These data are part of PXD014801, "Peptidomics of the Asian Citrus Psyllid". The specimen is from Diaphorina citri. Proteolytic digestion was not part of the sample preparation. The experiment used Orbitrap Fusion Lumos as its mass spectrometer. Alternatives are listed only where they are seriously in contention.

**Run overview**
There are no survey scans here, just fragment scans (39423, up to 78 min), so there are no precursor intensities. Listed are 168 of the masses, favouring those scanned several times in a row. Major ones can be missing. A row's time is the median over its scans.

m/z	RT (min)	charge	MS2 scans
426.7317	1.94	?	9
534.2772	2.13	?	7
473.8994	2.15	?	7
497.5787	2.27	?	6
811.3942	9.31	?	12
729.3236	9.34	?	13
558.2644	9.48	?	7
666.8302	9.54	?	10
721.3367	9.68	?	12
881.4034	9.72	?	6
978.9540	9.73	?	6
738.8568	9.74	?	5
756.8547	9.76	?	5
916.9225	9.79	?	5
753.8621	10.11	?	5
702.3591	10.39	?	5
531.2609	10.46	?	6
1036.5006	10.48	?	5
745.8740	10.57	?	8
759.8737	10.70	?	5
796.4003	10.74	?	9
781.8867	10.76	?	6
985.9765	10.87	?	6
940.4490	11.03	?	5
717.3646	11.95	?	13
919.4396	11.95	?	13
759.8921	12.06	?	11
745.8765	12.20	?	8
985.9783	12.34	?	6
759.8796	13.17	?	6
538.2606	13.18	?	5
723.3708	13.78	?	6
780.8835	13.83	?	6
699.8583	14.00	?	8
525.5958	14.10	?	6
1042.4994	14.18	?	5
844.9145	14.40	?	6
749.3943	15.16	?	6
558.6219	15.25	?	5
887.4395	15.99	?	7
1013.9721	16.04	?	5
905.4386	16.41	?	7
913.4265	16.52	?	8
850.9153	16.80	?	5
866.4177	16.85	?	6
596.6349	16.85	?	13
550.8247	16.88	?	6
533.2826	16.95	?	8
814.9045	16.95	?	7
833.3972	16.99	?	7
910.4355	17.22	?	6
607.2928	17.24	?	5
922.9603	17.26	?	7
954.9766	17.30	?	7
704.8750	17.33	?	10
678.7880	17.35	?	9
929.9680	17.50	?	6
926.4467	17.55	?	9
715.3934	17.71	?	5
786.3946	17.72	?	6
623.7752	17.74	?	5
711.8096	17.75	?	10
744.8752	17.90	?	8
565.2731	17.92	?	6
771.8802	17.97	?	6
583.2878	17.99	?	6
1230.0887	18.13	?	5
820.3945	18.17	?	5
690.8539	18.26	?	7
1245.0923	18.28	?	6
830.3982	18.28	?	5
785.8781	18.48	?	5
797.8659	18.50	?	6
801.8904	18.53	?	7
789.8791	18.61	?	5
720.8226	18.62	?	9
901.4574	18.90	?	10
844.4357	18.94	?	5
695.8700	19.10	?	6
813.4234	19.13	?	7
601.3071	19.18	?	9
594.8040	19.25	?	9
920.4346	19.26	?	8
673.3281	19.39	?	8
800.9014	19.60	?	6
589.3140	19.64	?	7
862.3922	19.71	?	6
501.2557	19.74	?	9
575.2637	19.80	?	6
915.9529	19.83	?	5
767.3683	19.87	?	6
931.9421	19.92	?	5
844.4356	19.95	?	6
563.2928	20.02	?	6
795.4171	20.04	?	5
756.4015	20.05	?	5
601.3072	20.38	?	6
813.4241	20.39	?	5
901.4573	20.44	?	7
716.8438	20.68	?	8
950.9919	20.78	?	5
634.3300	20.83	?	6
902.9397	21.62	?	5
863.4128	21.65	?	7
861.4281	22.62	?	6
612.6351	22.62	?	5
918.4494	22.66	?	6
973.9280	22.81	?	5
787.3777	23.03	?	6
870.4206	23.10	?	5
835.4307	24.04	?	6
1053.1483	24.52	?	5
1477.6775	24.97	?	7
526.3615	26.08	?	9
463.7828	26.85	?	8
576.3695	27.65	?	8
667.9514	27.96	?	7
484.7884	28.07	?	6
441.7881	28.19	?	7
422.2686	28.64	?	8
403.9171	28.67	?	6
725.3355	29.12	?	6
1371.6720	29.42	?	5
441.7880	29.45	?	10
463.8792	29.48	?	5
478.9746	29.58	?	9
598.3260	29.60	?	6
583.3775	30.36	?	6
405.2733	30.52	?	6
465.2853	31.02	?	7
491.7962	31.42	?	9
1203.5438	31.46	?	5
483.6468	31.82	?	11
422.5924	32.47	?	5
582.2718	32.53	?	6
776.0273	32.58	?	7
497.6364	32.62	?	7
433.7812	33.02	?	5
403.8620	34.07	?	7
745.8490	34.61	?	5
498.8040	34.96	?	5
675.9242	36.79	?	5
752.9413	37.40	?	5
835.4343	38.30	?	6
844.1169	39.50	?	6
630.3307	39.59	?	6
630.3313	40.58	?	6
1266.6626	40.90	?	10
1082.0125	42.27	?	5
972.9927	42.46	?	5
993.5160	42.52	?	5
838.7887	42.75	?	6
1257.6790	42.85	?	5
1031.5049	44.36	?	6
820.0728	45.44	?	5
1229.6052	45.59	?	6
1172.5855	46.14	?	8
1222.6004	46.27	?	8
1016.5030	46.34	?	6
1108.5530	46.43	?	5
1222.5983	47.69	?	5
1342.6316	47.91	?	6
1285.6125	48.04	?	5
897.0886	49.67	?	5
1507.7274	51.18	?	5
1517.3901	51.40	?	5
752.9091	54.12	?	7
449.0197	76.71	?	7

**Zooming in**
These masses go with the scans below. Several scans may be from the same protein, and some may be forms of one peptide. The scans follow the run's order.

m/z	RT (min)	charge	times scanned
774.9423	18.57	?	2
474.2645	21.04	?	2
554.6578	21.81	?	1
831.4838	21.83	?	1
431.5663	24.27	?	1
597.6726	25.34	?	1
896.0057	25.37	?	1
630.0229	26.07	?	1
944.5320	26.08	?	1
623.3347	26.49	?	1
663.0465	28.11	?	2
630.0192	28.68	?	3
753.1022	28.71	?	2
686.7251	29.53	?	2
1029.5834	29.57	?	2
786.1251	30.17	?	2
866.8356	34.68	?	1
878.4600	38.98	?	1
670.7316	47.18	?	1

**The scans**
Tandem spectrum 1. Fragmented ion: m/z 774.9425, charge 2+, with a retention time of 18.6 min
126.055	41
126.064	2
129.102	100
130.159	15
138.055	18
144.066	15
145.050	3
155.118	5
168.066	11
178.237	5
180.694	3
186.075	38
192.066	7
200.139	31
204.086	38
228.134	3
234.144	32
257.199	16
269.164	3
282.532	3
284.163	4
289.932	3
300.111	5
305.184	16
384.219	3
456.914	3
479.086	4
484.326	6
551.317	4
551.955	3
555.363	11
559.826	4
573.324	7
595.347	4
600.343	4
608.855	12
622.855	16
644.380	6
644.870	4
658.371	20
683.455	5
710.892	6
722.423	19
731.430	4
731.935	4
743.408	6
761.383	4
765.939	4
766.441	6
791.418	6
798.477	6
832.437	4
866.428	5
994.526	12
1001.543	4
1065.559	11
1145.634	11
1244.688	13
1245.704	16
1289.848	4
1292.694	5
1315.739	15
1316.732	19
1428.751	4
Fragment assignments: 234.14 is y2 +KS | 305.18 is y3 +A | 551.32 is y5 +FV | 866.43 is y8 +GEE | 994.53 is y9 +K | 1065.56 is y10 +A | 1292.69 is y12 +NI | 710.89 is y13(2+) +K | 257.20 is b2 +KK | 484.33 is b4 +NI | 555.36 is b5 +A | 683.46 is b6 +K | 1145.63 is b10 | 573.32 is b10(2+) | 1244.69 is b11 +V | 622.86 is b11(2+) | 1315.74 is b12 +A | 658.37 is b12(2+) | 722.42 is b13(2+) +K | 765.94 is parent-H2O(2+) | 766.44 is parent-NH3(2+) | 1316.73 is b12 isotope
Top candidate: KKNIAKGEEFVAKS (prob. 0.99)

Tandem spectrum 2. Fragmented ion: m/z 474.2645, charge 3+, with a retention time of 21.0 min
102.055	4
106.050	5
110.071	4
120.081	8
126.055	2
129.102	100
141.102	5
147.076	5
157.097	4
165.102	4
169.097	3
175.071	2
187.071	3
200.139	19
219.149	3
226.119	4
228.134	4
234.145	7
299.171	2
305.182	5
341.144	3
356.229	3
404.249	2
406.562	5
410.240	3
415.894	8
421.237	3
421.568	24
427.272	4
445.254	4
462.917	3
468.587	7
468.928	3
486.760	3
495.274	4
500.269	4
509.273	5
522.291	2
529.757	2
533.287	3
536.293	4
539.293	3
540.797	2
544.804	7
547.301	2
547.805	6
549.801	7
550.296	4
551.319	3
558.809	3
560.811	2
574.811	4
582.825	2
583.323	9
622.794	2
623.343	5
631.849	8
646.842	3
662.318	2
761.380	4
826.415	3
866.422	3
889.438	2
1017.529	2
Against scan 1, this peptide measures about 128.10 Da lighter. The peaks in common include scan 1's y2, y3, y5 and y8. Shifted by that mass, divided by the ion's charge: that scan's b4 to 356.23 (b3 here), b5 to 427.27 (b4 here), b10 to 1017.53 (b9 here), b10(2+) to 509.27 (b9(2+) here), b11(2+) to 558.81 (b10(2+) here).
Fragment assignments: 106.05 is y1 +S | 234.15 is y2 +K | 305.18 is y3 +A | 404.25 is y4 +V | 551.32 is y5 +F | 866.42 is y8 +GEE | 533.29 is y10(2+) +AK | 646.84 is y12(2+) +NI | 356.23 is b3 +KNI | 427.27 is b4 +A | 1017.53 is b9 | 509.27 is b9(2+) | 558.81 is b10(2+) +V | 226.12 is b2-NH3 | 410.24 is b4-NH3 | 500.27 is b9-H2O(2+) | 549.80 is b10-H2O(2+) | 550.30 is b10-NH3(2+) | 468.59 is parent-NH3(3+) | 299.17 is int(NIA) | 102.06 is immonium E | 120.08 is immonium F
Top candidate: KNIAKGEEFVAKS (prob. 0.99)

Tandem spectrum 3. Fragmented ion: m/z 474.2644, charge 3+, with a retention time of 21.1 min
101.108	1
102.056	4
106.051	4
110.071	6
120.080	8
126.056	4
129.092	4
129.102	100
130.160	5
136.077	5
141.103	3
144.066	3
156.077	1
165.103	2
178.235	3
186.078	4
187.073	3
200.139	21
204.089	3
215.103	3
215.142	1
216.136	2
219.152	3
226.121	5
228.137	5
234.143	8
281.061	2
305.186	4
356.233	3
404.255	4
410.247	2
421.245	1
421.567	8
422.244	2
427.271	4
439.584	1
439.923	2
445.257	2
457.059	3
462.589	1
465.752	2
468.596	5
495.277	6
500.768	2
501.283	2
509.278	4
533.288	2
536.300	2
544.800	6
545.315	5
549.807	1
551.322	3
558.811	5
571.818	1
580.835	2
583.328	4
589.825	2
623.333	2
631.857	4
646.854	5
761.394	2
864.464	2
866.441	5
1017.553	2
Same precursor as scan 2 and at about the same time. Shared peaks include that scan's y1, y2, y3, y4, y5, y8, y10(2+) and y12(2+).
Fragment assignments: 106.05 is y1 +S | 234.14 is y2 +K | 305.19 is y3 +A | 404.26 is y4 +V | 551.32 is y5 +F | 866.44 is y8 +GEE | 533.29 is y10(2+) +AK | 589.83 is y11(2+) +I | 646.85 is y12(2+) +N | 356.23 is b3 +KNI | 427.27 is b4 +A | 1017.55 is b9 | 509.28 is b9(2+) | 558.81 is b10(2+) +V | 216.14 is y2-H2O | 226.12 is b2-NH3 | 410.25 is b4-NH3 | 500.77 is b9-NH3(2+) | 549.81 is b10-H2O(2+) | 101.11 is a1 | 468.60 is parent-NH3(3+) | 102.06 is immonium E | 120.08 is immonium F
Top candidate: KNIAKGEEFVAKS (prob. 0.99)

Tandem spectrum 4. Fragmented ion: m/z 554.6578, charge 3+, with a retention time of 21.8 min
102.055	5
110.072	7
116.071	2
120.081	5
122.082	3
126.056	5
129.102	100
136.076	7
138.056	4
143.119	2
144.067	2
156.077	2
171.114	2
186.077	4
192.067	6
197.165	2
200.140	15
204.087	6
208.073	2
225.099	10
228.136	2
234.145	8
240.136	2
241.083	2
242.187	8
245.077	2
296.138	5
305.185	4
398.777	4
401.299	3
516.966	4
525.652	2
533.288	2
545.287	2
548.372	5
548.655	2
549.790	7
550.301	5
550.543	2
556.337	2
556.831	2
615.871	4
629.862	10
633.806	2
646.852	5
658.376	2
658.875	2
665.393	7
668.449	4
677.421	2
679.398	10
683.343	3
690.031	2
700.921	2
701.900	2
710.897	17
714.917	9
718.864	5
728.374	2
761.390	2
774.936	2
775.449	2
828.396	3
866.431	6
Relative to scan 1, this peptide measures about 113.08 Da heavier. The peaks in common include that scan's y2, y3, y8 and y13(2+). Moved by the same mass, divided by the ion's charge: scan 1's b5 to 668.45 (b6 here), b10(2+) to 629.86 (b11(2+) here), b11(2+) to 679.40 (b12(2+) here), b12(2+) to 714.92 (b13(2+) here).
Fragment assignments: 234.15 is y2 +KS | 305.19 is y3 +A | 866.43 is y8 | 533.29 is y10(2+) +AK | 646.85 is y12(2+) +NI | 710.90 is y13(2+) +K | 774.94 is y14(2+) +K | 516.97 is y14(3+) | 242.19 is b2 +LK | 668.45 is b6 | 398.78 is b7(2+) +K | 556.34 is b10(2+) +GEE | 629.86 is b11(2+) +F | 679.40 is b12(2+) +V | 714.92 is b13(2+) +A | 701.90 is y13-H2O(2+) | 548.66 is parent-H2O(3+) | 102.06 is immonium E | 120.08 is immonium F
Top candidate: LKKNIAKGEEFVAKS (prob. 0.99)

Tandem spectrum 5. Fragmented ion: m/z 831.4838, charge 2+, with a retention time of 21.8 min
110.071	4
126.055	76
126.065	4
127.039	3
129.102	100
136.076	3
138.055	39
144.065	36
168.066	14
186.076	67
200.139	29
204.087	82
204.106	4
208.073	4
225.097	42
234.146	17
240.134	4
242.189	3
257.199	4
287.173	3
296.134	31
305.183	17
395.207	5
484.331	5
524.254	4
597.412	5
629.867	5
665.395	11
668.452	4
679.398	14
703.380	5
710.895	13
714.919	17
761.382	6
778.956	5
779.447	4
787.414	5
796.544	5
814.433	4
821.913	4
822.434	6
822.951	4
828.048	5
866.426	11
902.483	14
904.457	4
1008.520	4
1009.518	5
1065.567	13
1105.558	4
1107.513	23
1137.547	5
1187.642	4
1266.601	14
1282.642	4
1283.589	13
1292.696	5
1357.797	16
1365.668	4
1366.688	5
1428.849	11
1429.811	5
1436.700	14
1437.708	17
Same neutral mass as scan 4, at another charge and at about the same time. The peaks in common include that scan's b6, b11(2+), b12(2+), b13(2+), y2, y3, y8 and y13(2+).
Fragment assignments: 234.15 is y2 +KS | 305.18 is y3 +A | 866.43 is y8 | 1065.57 is y10 +AK | 1292.70 is y12 +NI | 710.90 is y13(2+) +K | 242.19 is b2 +LK | 484.33 is b4 +KN | 597.41 is b5 +I | 668.45 is b6 +A | 796.54 is b7 +K | 629.87 is b11(2+) | 1357.80 is b12 +V | 679.40 is b12(2+) | 1428.85 is b13 +A | 714.92 is b13(2+) | 778.96 is b14(2+) +K | 287.17 is y3-H2O
Top candidate: LKKNIAKGEEFVAKS (prob. 0.99)

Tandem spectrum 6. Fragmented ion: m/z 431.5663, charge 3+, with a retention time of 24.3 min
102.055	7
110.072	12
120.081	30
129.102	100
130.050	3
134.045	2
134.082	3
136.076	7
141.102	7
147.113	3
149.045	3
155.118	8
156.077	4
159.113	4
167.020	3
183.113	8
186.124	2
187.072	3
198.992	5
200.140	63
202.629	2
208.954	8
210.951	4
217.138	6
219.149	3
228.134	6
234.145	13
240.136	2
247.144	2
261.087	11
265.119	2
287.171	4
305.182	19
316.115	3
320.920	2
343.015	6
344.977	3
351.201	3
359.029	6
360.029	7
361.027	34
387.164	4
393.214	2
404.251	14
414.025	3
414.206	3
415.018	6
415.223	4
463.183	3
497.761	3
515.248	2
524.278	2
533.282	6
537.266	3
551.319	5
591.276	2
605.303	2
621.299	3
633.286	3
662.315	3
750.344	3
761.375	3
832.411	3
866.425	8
Against scan 3, the neutral mass is about 128.09 Da lighter. Recurring here: that scan's y2, y3, y4, y5, y8 and y10(2+). Moved by the same mass: scan 3's b3 to 228.13 (b2 here).
Fragment assignments: 234.15 is y2 +KS | 305.18 is y3 +A | 404.25 is y4 +V | 202.63 is y4(2+) | 551.32 is y5 +F | 866.43 is y8 +GEE | 497.76 is y9(2+) +K | 533.28 is y10(2+) +A | 228.13 is b2 +NI | 287.17 is y3-H2O | 524.28 is y10-H2O(2+) | 200.14 is a2 | 316.12 is int(GEE) | 463.18 is int(GEEF) | 102.06 is immonium E | 120.08 is immonium F
Top candidate: NIAKGEEFVAKS (prob. 0.99)

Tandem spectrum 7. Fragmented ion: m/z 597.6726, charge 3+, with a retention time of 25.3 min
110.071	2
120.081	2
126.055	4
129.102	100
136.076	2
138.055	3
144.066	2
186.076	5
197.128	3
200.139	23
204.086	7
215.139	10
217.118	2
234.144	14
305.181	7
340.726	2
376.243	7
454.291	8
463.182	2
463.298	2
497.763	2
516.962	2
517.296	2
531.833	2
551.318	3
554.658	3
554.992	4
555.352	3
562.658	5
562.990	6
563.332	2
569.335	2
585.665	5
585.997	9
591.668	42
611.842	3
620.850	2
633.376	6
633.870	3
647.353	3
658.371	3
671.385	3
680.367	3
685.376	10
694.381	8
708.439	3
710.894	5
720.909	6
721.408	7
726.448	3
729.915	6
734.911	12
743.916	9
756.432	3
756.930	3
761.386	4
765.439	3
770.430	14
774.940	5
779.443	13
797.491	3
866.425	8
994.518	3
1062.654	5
Against scan 5, the neutral mass is about 129.04 Da heavier. Shared peaks include that scan's y2, y3, y8 and y13(2+). Moved by the same mass, divided by the ion's charge: scan 5's b5 to 726.45 (b6 here), b6 to 797.49 (b7 here), b11(2+) to 694.38 (b12(2+) here), b12(2+) to 743.92 (b13(2+) here), b13(2+) to 779.44 (b14(2+) here).
Fragment assignments: 234.14 is y2 +KS | 305.18 is y3 +A | 551.32 is y5 +FV | 680.37 is y6 +E | 866.43 is y8 +GE | 994.52 is y9 +K | 497.76 is y9(2+) | 710.89 is y13(2+) | 774.94 is y14(2+) +K | 516.96 is y14(3+) | 554.66 is y15(3+) +L | 726.45 is b6 | 797.49 is b7 +A | 463.30 is b8(2+) +K | 620.85 is b11(2+) +GEE | 694.38 is b12(2+) +F | 743.92 is b13(2+) +V | 779.44 is b14(2+) +A | 217.12 is y2-NH3 | 708.44 is b6-H2O | 454.29 is b8-H2O(2+) | 611.84 is b11-H2O(2+) | 685.38 is b12-H2O(2+) | 734.91 is b13-H2O(2+) | 770.43 is b14-H2O(2+) | 215.14 is a2 | 591.67 is parent-H2O(3+) | 200.14 is int(AK) | 463.18 is int(GEEF) | 120.08 is immonium F | 517.30 is y14(3+) isotope | 554.99 is y15(3+) isotope
Top candidate: ELKKNIAKGEEFVAKS (prob. 0.99)

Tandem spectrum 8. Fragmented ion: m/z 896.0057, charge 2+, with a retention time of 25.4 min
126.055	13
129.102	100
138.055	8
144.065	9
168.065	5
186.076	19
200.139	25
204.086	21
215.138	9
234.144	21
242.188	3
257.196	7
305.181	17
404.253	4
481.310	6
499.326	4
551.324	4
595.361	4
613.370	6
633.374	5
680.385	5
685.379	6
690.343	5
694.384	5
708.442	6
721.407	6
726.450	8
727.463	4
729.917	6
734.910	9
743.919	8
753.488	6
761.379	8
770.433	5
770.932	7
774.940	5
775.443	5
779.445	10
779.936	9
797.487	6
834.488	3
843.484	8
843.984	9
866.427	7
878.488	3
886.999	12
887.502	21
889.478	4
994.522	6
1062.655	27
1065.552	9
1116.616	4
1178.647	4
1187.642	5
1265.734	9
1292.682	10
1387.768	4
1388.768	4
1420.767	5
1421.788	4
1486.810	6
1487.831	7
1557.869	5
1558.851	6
The same neutral mass as scan 7, at another charge and at about the same time. The peaks in common include that scan's b13(2+), b14(2+), y2, y3, y5, y8, y9 and y14(2+).
Fragment assignments: 234.14 is y2 +KS | 305.18 is y3 +A | 404.25 is y4 +V | 551.32 is y5 +F | 866.43 is y8 +GEE | 994.52 is y9 +K | 1065.55 is y10 +A | 1178.65 is y11 +I | 1292.68 is y12 +N | 1420.77 is y13 +K | 774.94 is y14(2+) +K | 499.33 is b4 | 613.37 is b5 +N | 726.45 is b6 +I | 797.49 is b7 +A | 1387.77 is b12 | 694.38 is b12(2+) | 1486.81 is b13 +V | 743.92 is b13(2+) | 1557.87 is b14 +A | 779.45 is b14(2+) | 843.48 is b15(2+) +K | 481.31 is b4-H2O | 595.36 is b5-H2O | 708.44 is b6-H2O | 685.38 is b12-H2O(2+) | 734.91 is b13-H2O(2+) | 770.43 is b14-H2O(2+) | 770.93 is b14-NH3(2+) | 834.49 is b15-H2O(2+) | 215.14 is a2 | 887.00 is parent-H2O(2+) | 887.50 is parent-NH3(2+) | 200.14 is int(AK) | 242.19 is int(LK) | 257.20 is int(KK) | 775.44 is y14(2+) isotope | 843.98 is b15(2+) isotope | 1388.77 is b12 isotope
Top candidate: ELKKNIAKGEEFVAKS (prob. 0.99)

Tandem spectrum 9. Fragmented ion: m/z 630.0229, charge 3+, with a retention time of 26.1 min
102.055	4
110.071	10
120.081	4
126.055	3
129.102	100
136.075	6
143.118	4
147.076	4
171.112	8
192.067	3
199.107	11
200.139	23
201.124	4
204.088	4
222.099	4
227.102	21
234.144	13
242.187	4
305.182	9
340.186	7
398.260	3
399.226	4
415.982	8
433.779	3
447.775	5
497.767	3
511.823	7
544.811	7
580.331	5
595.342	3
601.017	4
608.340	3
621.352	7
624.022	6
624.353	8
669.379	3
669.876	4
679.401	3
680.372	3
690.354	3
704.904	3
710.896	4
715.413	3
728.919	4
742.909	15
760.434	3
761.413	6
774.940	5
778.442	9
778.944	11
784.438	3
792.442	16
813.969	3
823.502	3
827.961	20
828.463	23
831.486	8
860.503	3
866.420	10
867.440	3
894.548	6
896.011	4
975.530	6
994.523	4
Compared with scan 8, this peptide measures about 97.05 Da heavier. Recurring here: scan 8's y2, y3, y8, y9 and y14(2+). Shifted by that mass, divided by the ion's charge: that scan's b6 to 823.50 (b7 here), b7 to 894.55 (b8 here), b12(2+) to 742.91 (b13(2+) here), b13(2+) to 792.44 (b14(2+) here), b14(2+) to 827.96 (b15(2+) here).
Fragment assignments: 234.14 is y2 +KS | 305.18 is y3 +A | 680.37 is y6 +EFV | 866.42 is y8 +GE | 994.52 is y9 +K | 497.77 is y9(2+) | 710.90 is y13(2+) | 774.94 is y14(2+) +K | 831.49 is y15(2+) +L | 896.01 is y16(2+) +E | 227.10 is b2 +PE | 340.19 is b3 +L | 823.50 is b7 | 894.55 is b8 +A | 447.78 is b8(2+) | 511.82 is b9(2+) +K | 669.38 is b12(2+) +GEE | 742.91 is b13(2+) +F | 792.44 is b14(2+) +V | 827.96 is b15(2+) +A | 199.11 is a2 | 624.02 is parent-H2O(3+) | 624.35 is parent-NH3(3+) | 102.06 is immonium E | 120.08 is immonium F | 669.88 is b12(2+) isotope | 828.46 is b15(2+) isotope
Top candidate: PELKKNIAKGEEFVAKS (prob. 0.99)

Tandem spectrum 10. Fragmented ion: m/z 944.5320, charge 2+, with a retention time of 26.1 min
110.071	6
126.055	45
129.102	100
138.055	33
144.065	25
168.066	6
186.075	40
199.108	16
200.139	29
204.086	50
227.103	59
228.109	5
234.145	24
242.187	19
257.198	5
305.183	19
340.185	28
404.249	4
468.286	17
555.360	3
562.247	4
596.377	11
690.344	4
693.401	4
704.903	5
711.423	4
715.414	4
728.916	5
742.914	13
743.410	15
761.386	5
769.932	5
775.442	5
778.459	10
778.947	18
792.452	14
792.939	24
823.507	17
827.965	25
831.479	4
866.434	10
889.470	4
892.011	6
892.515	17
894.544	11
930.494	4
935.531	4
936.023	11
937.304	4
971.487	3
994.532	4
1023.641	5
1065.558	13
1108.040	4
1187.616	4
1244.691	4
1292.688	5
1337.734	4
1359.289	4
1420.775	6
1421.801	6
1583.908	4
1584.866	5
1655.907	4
Same neutral mass as scan 9, in a different charge state and at about the same time. Recurring here: scan 9's b13(2+), b14(2+), b15(2+), y2, y3, y8, y9 and y15(2+).
Fragment assignments: 234.15 is y2 +KS | 305.18 is y3 +A | 404.25 is y4 +V | 866.43 is y8 | 994.53 is y9 +K | 1065.56 is y10 +A | 1292.69 is y12 +NI | 1420.78 is y13 +K | 831.48 is y15(2+) +LK | 227.10 is b2 +PE | 340.19 is b3 +L | 468.29 is b4 +K | 596.38 is b5 +K | 823.51 is b7 +NI | 894.54 is b8 +A | 1337.73 is b12 | 742.91 is b13(2+) +F | 1583.91 is b14 +V | 792.45 is b14(2+) | 827.97 is b15(2+) +A | 892.01 is b16(2+) +K | 693.40 is b6-NH3 | 199.11 is a2 | 935.53 is parent-H2O(2+) | 936.02 is parent-NH3(2+) | 743.41 is b13(2+) isotope
Top candidate: PELKKNIAKGEEFVAKS (prob. 0.99)

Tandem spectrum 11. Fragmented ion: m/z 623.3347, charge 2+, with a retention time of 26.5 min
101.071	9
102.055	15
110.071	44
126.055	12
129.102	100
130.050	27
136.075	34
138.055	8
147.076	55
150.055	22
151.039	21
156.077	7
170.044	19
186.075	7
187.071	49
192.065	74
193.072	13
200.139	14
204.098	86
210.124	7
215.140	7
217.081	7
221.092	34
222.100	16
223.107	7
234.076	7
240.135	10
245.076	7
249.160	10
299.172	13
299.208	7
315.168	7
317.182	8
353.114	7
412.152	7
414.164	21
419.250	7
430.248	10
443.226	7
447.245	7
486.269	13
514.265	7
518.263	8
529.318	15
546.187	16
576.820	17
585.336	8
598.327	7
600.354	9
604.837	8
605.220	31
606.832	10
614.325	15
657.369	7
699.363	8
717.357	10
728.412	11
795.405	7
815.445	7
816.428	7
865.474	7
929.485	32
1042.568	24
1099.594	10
Fragment assignments: 147.08 is y1 +Q | 204.10 is y2 +G | 317.18 is y3 +I | 518.26 is y6 +SGG | 717.36 is y9 +AGA | 816.43 is y10 +V | 200.14 is b2 +AK | 299.21 is b3 +V | 430.25 is b4 +M | 529.32 is b5 +V | 600.35 is b6 +A | 657.37 is b7 +G | 728.41 is b8 +A | 815.45 is b9 +S | 929.49 is b11 +GG | 1042.57 is b12 +I | 1099.59 is b13 +G | 130.05 is y1-NH3 | 187.07 is y2-NH3 | 299.17 is y3-H2O | 614.33 is parent-H2O(2+) | 315.17 is int(SGGI) | 101.07 is immonium Q
Top candidate: AKVMVAGASGGIGQ (prob. 0.99)

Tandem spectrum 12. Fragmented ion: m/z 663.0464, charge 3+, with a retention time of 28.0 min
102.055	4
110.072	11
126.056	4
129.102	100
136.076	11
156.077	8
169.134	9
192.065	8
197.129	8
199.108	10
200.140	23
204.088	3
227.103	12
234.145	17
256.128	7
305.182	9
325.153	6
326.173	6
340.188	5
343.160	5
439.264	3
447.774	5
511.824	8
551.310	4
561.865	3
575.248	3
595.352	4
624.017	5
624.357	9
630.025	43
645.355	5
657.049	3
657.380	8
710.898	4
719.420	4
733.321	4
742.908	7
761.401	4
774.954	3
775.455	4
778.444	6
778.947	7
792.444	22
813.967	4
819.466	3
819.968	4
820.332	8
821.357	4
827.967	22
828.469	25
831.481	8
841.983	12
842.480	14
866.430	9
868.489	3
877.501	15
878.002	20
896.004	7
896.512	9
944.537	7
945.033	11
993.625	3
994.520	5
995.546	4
Relative to scan 10, the neutral mass is about 99.07 Da heavier. The peaks in common include that scan's y2, y3, y8, y9 and y15(2+). Moved by the same mass, divided by the ion's charge: that scan's b2 to 326.17 (b3 here), b3 to 439.26 (b4 here), b8 to 993.63 (b9 here), b13(2+) to 792.44 (b14(2+) here), b14(2+) to 841.98 (b15(2+) here).
Fragment assignments: 234.15 is y2 +KS | 305.18 is y3 +A | 551.31 is y5 +FV | 866.43 is y8 +GEE | 994.52 is y9 +K | 710.90 is y13(2+) | 774.95 is y14(2+) +K | 831.48 is y15(2+) +L | 896.00 is y16(2+) +E | 944.54 is y17(2+) +P | 630.03 is y17(3+) | 197.13 is b2 +VP | 326.17 is b3 +E | 439.26 is b4 +L | 993.63 is b9 | 792.44 is b14(2+) | 841.98 is b15(2+) +V | 877.50 is b16(2+) +A | 868.49 is b16-H2O(2+) | 169.13 is a2 | 657.05 is parent-H2O(3+) | 657.38 is parent-NH3(3+) | 340.19 is int(PEL) | 102.06 is immonium E | 775.46 is y14(2+) isotope | 842.48 is b15(2+) isotope | 878.00 is b16(2+) isotope | 896.51 is y16(2+) isotope | 945.03 is y17(2+) isotope
Top candidate: VPELKKNIAKGEEFVAKS (prob. 0.99)

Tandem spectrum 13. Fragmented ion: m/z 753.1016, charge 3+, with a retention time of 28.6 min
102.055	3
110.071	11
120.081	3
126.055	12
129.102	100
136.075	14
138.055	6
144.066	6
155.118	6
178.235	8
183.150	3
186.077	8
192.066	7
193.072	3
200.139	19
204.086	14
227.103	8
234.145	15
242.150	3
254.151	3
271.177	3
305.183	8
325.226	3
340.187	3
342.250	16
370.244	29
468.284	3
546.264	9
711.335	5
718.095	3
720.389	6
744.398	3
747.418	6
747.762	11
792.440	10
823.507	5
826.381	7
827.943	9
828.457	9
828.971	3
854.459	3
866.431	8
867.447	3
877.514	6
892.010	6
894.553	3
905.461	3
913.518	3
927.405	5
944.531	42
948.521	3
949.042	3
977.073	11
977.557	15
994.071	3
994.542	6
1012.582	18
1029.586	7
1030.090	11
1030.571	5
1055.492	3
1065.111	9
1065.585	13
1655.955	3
Relative to scan 12, this peptide measures about 270.17 Da heavier. The peaks in common include scan 12's y2, y3, y8 and y17(2+). Moved by the same mass, divided by the ion's charge: that scan's b15(2+) to 977.07 (b18(2+) here), b16(2+) to 1012.58 (b19(2+) here).
Fragment assignments: 234.15 is y2 +KS | 305.18 is y3 +A | 866.43 is y8 | 944.53 is y17(2+) | 994.07 is y18(2+) +V | 1029.59 is y19(2+) +A | 1065.11 is y20(2+) +A | 200.14 is b2 +KA | 271.18 is b3 +A | 370.24 is b4 +V | 977.07 is b18(2+) | 1012.58 is b19(2+) +A | 254.15 is b3-NH3 | 342.25 is a4 | 747.42 is parent-NH3(3+) | 242.15 is int(AAV) | 340.19 is int(PEL) | 468.28 is int(PELK) | 102.06 is immonium E | 120.08 is immonium F | 1030.09 is y19(2+) isotope
Top candidate: KAAVPELKKNIAKGEEFVAKS (prob. 0.90)

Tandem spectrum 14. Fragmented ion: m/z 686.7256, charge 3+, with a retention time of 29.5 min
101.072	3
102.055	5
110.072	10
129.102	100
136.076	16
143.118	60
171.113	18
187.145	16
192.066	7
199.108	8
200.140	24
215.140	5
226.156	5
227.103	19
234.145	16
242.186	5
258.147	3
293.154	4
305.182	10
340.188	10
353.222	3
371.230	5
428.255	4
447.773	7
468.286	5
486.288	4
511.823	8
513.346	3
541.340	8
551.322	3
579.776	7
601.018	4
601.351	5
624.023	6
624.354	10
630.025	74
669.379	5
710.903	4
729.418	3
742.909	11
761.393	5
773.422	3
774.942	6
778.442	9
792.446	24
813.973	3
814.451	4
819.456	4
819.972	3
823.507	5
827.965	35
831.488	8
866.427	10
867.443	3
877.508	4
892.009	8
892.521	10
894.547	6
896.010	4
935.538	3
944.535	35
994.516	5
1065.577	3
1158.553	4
Against scan 12, this peptide measures about 71.04 Da heavier. The peaks in common include that scan's y8, y9, y13(2+), y14(2+), y15(2+), y16(2+), y17(2+) and y17(3+). Moved by the same mass, divided by the ion's charge: scan 12's b14(2+) to 827.97 (b15(2+) here), b15(2+) to 877.51 (b16(2+) here).
Fragment assignments: 234.15 is y2 +KS | 305.18 is y3 +A | 551.32 is y5 +FV | 866.43 is y8 +GEE | 994.52 is y9 +K | 1065.58 is y10 +A | 710.90 is y13(2+) +KNI | 774.94 is y14(2+) +K | 831.49 is y15(2+) +L | 896.01 is y16(2+) +E | 944.54 is y17(2+) +P | 630.03 is y17(3+) | 171.11 is b2 +AV | 827.97 is b15(2+) | 877.51 is b16(2+) +V | 935.54 is y17-H2O(2+) | 819.46 is b15-NH3(2+) | 143.12 is a2 | 340.19 is int(PEL) | 353.22 is int(ELK-H2O) | 371.23 is int(ELK) | 468.29 is int(PELK) | 102.06 is immonium E
Top candidate: AVPELKKNIAKGEEFVAKS (prob. 0.99)

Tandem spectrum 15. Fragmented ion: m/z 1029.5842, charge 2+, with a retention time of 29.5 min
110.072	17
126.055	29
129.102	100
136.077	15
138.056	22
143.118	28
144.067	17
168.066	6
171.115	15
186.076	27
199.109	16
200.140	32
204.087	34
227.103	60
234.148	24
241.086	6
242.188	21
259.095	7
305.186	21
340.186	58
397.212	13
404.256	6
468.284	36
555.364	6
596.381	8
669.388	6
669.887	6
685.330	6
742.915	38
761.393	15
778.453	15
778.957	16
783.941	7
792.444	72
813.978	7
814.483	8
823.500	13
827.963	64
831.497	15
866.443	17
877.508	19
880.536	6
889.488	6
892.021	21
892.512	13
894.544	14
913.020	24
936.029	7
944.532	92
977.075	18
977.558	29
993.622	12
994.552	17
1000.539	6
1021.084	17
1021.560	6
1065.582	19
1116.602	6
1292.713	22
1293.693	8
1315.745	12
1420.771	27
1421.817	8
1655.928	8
Same neutral mass as scan 14, at another charge and at about the same time. The peaks in common include scan 14's b2, b16(2+), y2, y3, y8 and y15(2+).
Fragment assignments: 234.15 is y2 +KS | 305.19 is y3 +A | 404.26 is y4 +V | 866.44 is y8 | 831.50 is y15(2+) | 171.12 is b2 +AV | 397.21 is b4 +PE | 880.54 is b8 | 993.62 is b9 +I | 877.51 is b16(2+) | 913.02 is b17(2+) +A | 977.08 is b18(2+) +K | 936.03 is y17-NH3(2+) | 143.12 is a2 | 1021.08 is parent-NH3(2+) | 468.28 is int(PELK) | 596.38 is int(PELKK)
Top candidate: AVPELKKNIAKGEEFVAKS (prob. 0.99)

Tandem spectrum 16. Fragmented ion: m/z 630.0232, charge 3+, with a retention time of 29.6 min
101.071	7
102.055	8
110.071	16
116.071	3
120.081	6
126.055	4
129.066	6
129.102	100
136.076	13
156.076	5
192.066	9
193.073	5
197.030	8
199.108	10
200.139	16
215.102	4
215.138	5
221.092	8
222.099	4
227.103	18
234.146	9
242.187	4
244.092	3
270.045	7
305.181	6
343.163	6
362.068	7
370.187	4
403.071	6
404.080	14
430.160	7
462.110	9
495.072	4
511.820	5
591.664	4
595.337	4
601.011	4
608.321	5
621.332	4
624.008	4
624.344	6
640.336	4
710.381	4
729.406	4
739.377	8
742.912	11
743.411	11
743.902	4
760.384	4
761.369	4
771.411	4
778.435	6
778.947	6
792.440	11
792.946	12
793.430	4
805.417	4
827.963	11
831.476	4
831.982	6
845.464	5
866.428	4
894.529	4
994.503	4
Same precursor as scan 9, but 4 min later. Recurring here: scan 9's b13(2+), b14(2+), b15(2+), y2, y3, y8, y9 and y15(2+).
Fragment assignments: 234.15 is y2 +KS | 305.18 is y3 +A | 866.43 is y8 | 994.50 is y9 +K | 831.48 is y15(2+) | 227.10 is b2 +PE | 894.53 is b8 | 511.82 is b9(2+) +K | 742.91 is b13(2+) | 792.44 is b14(2+) +V | 827.96 is b15(2+) +A | 199.11 is a2 | 624.01 is parent-H2O(3+) | 624.34 is parent-NH3(3+) | 102.06 is immonium E | 120.08 is immonium F | 743.41 is b13(2+) isotope | 792.95 is b14(2+) isotope | 831.98 is y15(2+) isotope
Top candidate: PELKKNIAKGEEFVAKS (prob. 0.90)

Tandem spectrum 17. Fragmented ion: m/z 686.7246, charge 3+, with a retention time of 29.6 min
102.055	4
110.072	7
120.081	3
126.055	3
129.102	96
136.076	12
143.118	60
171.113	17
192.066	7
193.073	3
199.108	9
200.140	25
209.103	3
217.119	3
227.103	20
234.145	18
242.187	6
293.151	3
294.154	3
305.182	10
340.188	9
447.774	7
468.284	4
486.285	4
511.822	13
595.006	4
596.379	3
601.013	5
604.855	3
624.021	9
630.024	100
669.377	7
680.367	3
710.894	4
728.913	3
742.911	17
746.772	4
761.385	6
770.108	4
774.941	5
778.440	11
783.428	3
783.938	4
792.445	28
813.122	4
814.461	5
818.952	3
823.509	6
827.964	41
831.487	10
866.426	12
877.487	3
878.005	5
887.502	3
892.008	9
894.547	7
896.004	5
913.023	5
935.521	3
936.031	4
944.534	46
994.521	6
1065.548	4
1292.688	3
Same neutral mass as scan 15, at another charge and at about the same time. Shared peaks include scan 15's b2, b17(2+), y2, y3, y8 and y15(2+).
Fragment assignments: 234.15 is y2 +KS | 305.18 is y3 +A | 680.37 is y6 +EFV | 866.43 is y8 +GE | 994.52 is y9 +K | 1292.69 is y12 +NIA | 710.89 is y13(2+) +K | 774.94 is y14(2+) +K | 831.49 is y15(2+) +L | 896.00 is y16(2+) +E | 944.53 is y17(2+) +P | 630.02 is y17(3+) | 171.11 is b2 +AV | 827.96 is b15(2+) | 913.02 is b17(2+) +VA | 217.12 is y2-NH3 | 935.52 is y17-H2O(2+) | 818.95 is b15-H2O(2+) | 143.12 is a2 | 340.19 is int(PEL) | 468.28 is int(PELK) | 596.38 is int(PELKK) | 102.06 is immonium E | 120.08 is immonium F
Top candidate: AVPELKKNIAKGEEFVAKS (prob. 0.99)

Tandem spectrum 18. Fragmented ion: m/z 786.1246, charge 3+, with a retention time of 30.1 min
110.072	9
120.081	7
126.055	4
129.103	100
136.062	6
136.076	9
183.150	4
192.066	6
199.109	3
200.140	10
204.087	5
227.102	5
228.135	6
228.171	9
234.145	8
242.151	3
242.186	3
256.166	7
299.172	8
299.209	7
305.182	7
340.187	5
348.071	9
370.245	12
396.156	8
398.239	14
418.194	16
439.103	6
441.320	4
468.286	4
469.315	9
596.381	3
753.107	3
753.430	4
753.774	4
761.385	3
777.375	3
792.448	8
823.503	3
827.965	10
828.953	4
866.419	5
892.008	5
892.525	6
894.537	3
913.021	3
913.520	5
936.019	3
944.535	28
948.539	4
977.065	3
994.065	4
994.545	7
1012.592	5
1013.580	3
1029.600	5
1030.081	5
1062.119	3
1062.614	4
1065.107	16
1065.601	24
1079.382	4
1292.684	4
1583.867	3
Compared with scan 13, the neutral mass is about 99.07 Da heavier. Shared peaks include scan 13's y2, y3, y8, y17(2+), y18(2+) and y20(2+). Shifted by that mass, divided by the ion's charge: that scan's b2 to 299.21 (b3 here), b3 to 370.25 (b4 here), b4 to 469.32 (b5 here), b19(2+) to 1062.12 (b20(2+) here).
Fragment assignments: 234.15 is y2 +KS | 305.18 is y3 +A | 866.42 is y8 | 1292.68 is y12 | 944.54 is y17(2+) | 994.07 is y18(2+) +V | 1065.11 is y20(2+) +AA | 753.11 is y21(3+) +K | 228.17 is b2 +VK | 299.21 is b3 +A | 370.25 is b4 +A | 469.32 is b5 +V | 977.07 is b18(2+) | 1062.12 is b20(2+) +VA | 936.02 is y17-NH3(2+) | 441.32 is a5 | 242.15 is int(AAV) | 299.17 is int(NIA) | 340.19 is int(PEL) | 468.29 is int(PELK) | 596.38 is int(PELKK) | 120.08 is immonium F | 1062.61 is b20(2+) isotope | 1065.60 is y20(2+) isotope
Top candidate: VKAAVPELKKNIAKGEEFVAKS (prob. 0.90)

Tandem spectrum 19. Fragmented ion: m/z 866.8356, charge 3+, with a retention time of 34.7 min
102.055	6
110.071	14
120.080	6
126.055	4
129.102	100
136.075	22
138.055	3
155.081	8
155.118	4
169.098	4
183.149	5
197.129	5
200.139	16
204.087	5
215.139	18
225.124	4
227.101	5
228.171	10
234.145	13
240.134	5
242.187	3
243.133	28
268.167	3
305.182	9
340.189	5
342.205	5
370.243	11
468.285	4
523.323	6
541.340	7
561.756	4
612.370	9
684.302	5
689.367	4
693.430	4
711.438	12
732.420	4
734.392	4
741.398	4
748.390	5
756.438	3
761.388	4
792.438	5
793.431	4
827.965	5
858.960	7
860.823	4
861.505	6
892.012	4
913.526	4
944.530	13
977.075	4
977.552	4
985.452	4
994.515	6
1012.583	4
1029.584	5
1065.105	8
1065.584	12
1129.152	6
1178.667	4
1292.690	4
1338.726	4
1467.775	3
Against scan 18, the neutral mass is about 242.13 Da heavier. Shared peaks include scan 18's y2, y3, y12, y17(2+) and y20(2+). Moved by the same mass: that scan's b3 to 541.34 (b5 here), b4 to 612.37 (b6 here), b5 to 711.44 (b7 here).
Fragment assignments: 234.15 is y2 +KS | 305.18 is y3 +A | 994.52 is y9 | 1292.69 is y12 +NIA | 944.53 is y17(2+) | 1029.58 is y19(2+) +AV | 1065.11 is y20(2+) +A | 1129.15 is y21(2+) +K | 1178.67 is y22(2+) +V | 243.13 is b2 +EL | 342.21 is b3 +V | 541.34 is b5 +KA | 612.37 is b6 +A | 711.44 is b7 +V | 225.12 is b2-H2O | 523.32 is b5-H2O | 693.43 is b7-H2O | 102.06 is a1 | 215.14 is a2 | 860.82 is parent-H2O(3+) | 268.17 is int(AVP) | 340.19 is int(PEL) | 370.24 is int(VKAA) | 468.29 is int(PELK) | 120.08 is immonium F
Top candidate: ELVKAAVPELKKNIAKGEEFVAKS (prob. 0.90)

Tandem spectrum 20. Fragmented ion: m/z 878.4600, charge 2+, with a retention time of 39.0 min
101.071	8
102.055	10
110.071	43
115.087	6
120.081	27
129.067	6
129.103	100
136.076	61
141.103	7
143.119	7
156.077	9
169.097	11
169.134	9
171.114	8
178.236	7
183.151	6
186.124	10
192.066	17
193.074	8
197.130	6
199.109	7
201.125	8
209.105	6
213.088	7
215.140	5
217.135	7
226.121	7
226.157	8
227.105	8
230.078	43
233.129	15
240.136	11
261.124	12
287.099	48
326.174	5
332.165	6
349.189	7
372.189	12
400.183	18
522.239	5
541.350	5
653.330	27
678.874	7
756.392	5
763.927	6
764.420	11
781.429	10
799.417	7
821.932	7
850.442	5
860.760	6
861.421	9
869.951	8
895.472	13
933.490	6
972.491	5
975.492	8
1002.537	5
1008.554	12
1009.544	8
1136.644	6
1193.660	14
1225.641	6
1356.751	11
Fragment assignments: 653.33 is y6 | 781.43 is y7 +K | 895.47 is y8 +N | 1008.55 is y9 +I | 1136.64 is y10 +K | 1193.66 is y11 +G | 1356.75 is y12 +Y | 678.87 is y12(2+) | 763.93 is y14(2+) +GL | 230.08 is b2 +ND | 287.10 is b3 +G | 400.18 is b4 +L | 975.49 is b9 | 372.19 is a4 | 869.95 is parent-NH3(2+) | 349.19 is int(YGK) | 522.24 is int(PYGGF) | 120.08 is immonium F | 136.08 is immonium Y
Top candidate: NDGLYGKINKPYGGFL (prob. 0.99)

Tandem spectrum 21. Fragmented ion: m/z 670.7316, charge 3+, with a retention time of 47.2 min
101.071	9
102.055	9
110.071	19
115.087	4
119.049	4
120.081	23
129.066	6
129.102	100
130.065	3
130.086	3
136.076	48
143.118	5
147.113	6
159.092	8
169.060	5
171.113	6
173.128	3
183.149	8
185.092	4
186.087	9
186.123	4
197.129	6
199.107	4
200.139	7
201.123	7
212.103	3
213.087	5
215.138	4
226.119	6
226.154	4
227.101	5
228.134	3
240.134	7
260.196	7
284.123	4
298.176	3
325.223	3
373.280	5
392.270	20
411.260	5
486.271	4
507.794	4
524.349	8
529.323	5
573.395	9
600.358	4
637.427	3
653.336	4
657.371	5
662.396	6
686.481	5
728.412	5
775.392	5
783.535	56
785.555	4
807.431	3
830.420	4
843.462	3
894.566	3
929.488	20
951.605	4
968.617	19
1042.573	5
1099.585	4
Against scan 11, this peptide measures about 764.52 Da heavier. Shared peaks include that scan's b2, b5, b6, b7, b8, b11, b12 and b13. Moved by the same mass: scan 11's y2 to 968.62 (y9 here).
Fragment assignments: 147.11 is y1 +K | 260.20 is y2 +L | 373.28 is y3 +L | 573.40 is y5 +SL | 686.48 is y6 +L | 783.54 is y7 +P | 392.27 is y7(2+) | 968.62 is y9 +GQ | 200.14 is b2 +AK | 529.32 is b5 +VMV | 600.36 is b6 +A | 657.37 is b7 +G | 728.41 is b8 +A | 929.49 is b11 +SGG | 1042.57 is b12 +I | 1099.59 is b13 +G | 129.10 is y1-H2O | 130.09 is y1-NH3 | 894.57 is y8-NH3 | 228.13 is int(VAG) | 298.18 is int(PLS) | 411.26 is int(PLSL) | 637.43 is int(PLSLLL) | 101.07 is immonium Q
Top candidate: AKVMVAGASGGIGQPLSLLLK (prob. 0.99)

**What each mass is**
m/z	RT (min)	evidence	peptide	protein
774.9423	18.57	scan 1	KKNIAKGEEFVAKS	Malate dehydrogenase, mitochondrial (A0A3Q0IXQ7)
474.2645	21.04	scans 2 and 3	KNIAKGEEFVAKS	Malate dehydrogenase, mitochondrial (A0A3Q0IXQ7)
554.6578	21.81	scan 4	LKKNIAKGEEFVAKS	Malate dehydrogenase, mitochondrial (A0A3Q0IXQ7)
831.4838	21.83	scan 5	LKKNIAKGEEFVAKS	Malate dehydrogenase, mitochondrial (A0A3Q0IXQ7)
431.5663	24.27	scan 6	NIAKGEEFVAKS	Malate dehydrogenase, mitochondrial (A0A3Q0IXQ7)
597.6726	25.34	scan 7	ELKKNIAKGEEFVAKS	Malate dehydrogenase, mitochondrial (A0A3Q0IXQ7)
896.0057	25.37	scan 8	ELKKNIAKGEEFVAKS	Malate dehydrogenase, mitochondrial (A0A3Q0IXQ7)
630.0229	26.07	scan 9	PELKKNIAKGEEFVAKS	Malate dehydrogenase, mitochondrial (A0A3Q0IXQ7)
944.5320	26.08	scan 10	PELKKNIAKGEEFVAKS	Malate dehydrogenase, mitochondrial (A0A3Q0IXQ7)
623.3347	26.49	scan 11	AKVMVAGASGGIGQ	Malate dehydrogenase, mitochondrial (A0A3Q0IXQ7)
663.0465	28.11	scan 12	VPELKKNIAKGEEFVAKS	Malate dehydrogenase, mitochondrial (A0A3Q0IXQ7)
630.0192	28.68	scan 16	PELKKNIAKGEEFVAKS	Malate dehydrogenase, mitochondrial (A0A3Q0IXQ7)
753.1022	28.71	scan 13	KAAVPELKKNIAKGEEFVAKS	Malate dehydrogenase, mitochondrial (A0A3Q0IXQ7)
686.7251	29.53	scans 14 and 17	AVPELKKNIAKGEEFVAKS	Malate dehydrogenase, mitochondrial (A0A3Q0IXQ7)
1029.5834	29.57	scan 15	AVPELKKNIAKGEEFVAKS	Malate dehydrogenase, mitochondrial (A0A3Q0IXQ7)
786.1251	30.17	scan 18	VKAAVPELKKNIAKGEEFVAKS	Malate dehydrogenase, mitochondrial (A0A3Q0IXQ7)
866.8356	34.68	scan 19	ELVKAAVPELKKNIAKGEEFVAKS	Malate dehydrogenase, mitochondrial (A0A3Q0IXQ7)
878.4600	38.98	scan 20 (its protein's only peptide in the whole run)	NDGLYGKINKPYGGFL	Skin secretory protein xP2-like (A0A1S4EBM6) (rests on one peptide)
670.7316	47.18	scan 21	AKVMVAGASGGIGQPLSLLLK	Malate dehydrogenase, mitochondrial (A0A3Q0IXQ7)

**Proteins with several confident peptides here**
- Scans 1, 2, 3, 4, 5, 6, 7, 8, 9, 10, 11, 12, 13, 14, 15, 16, 17, 18, 19 and 21: 13 peptides of Malate dehydrogenase, mitochondrial (LOC103509286, A0A3Q0IXQ7). These scans cover residues 26-46 and 226-249 of its 249 residues.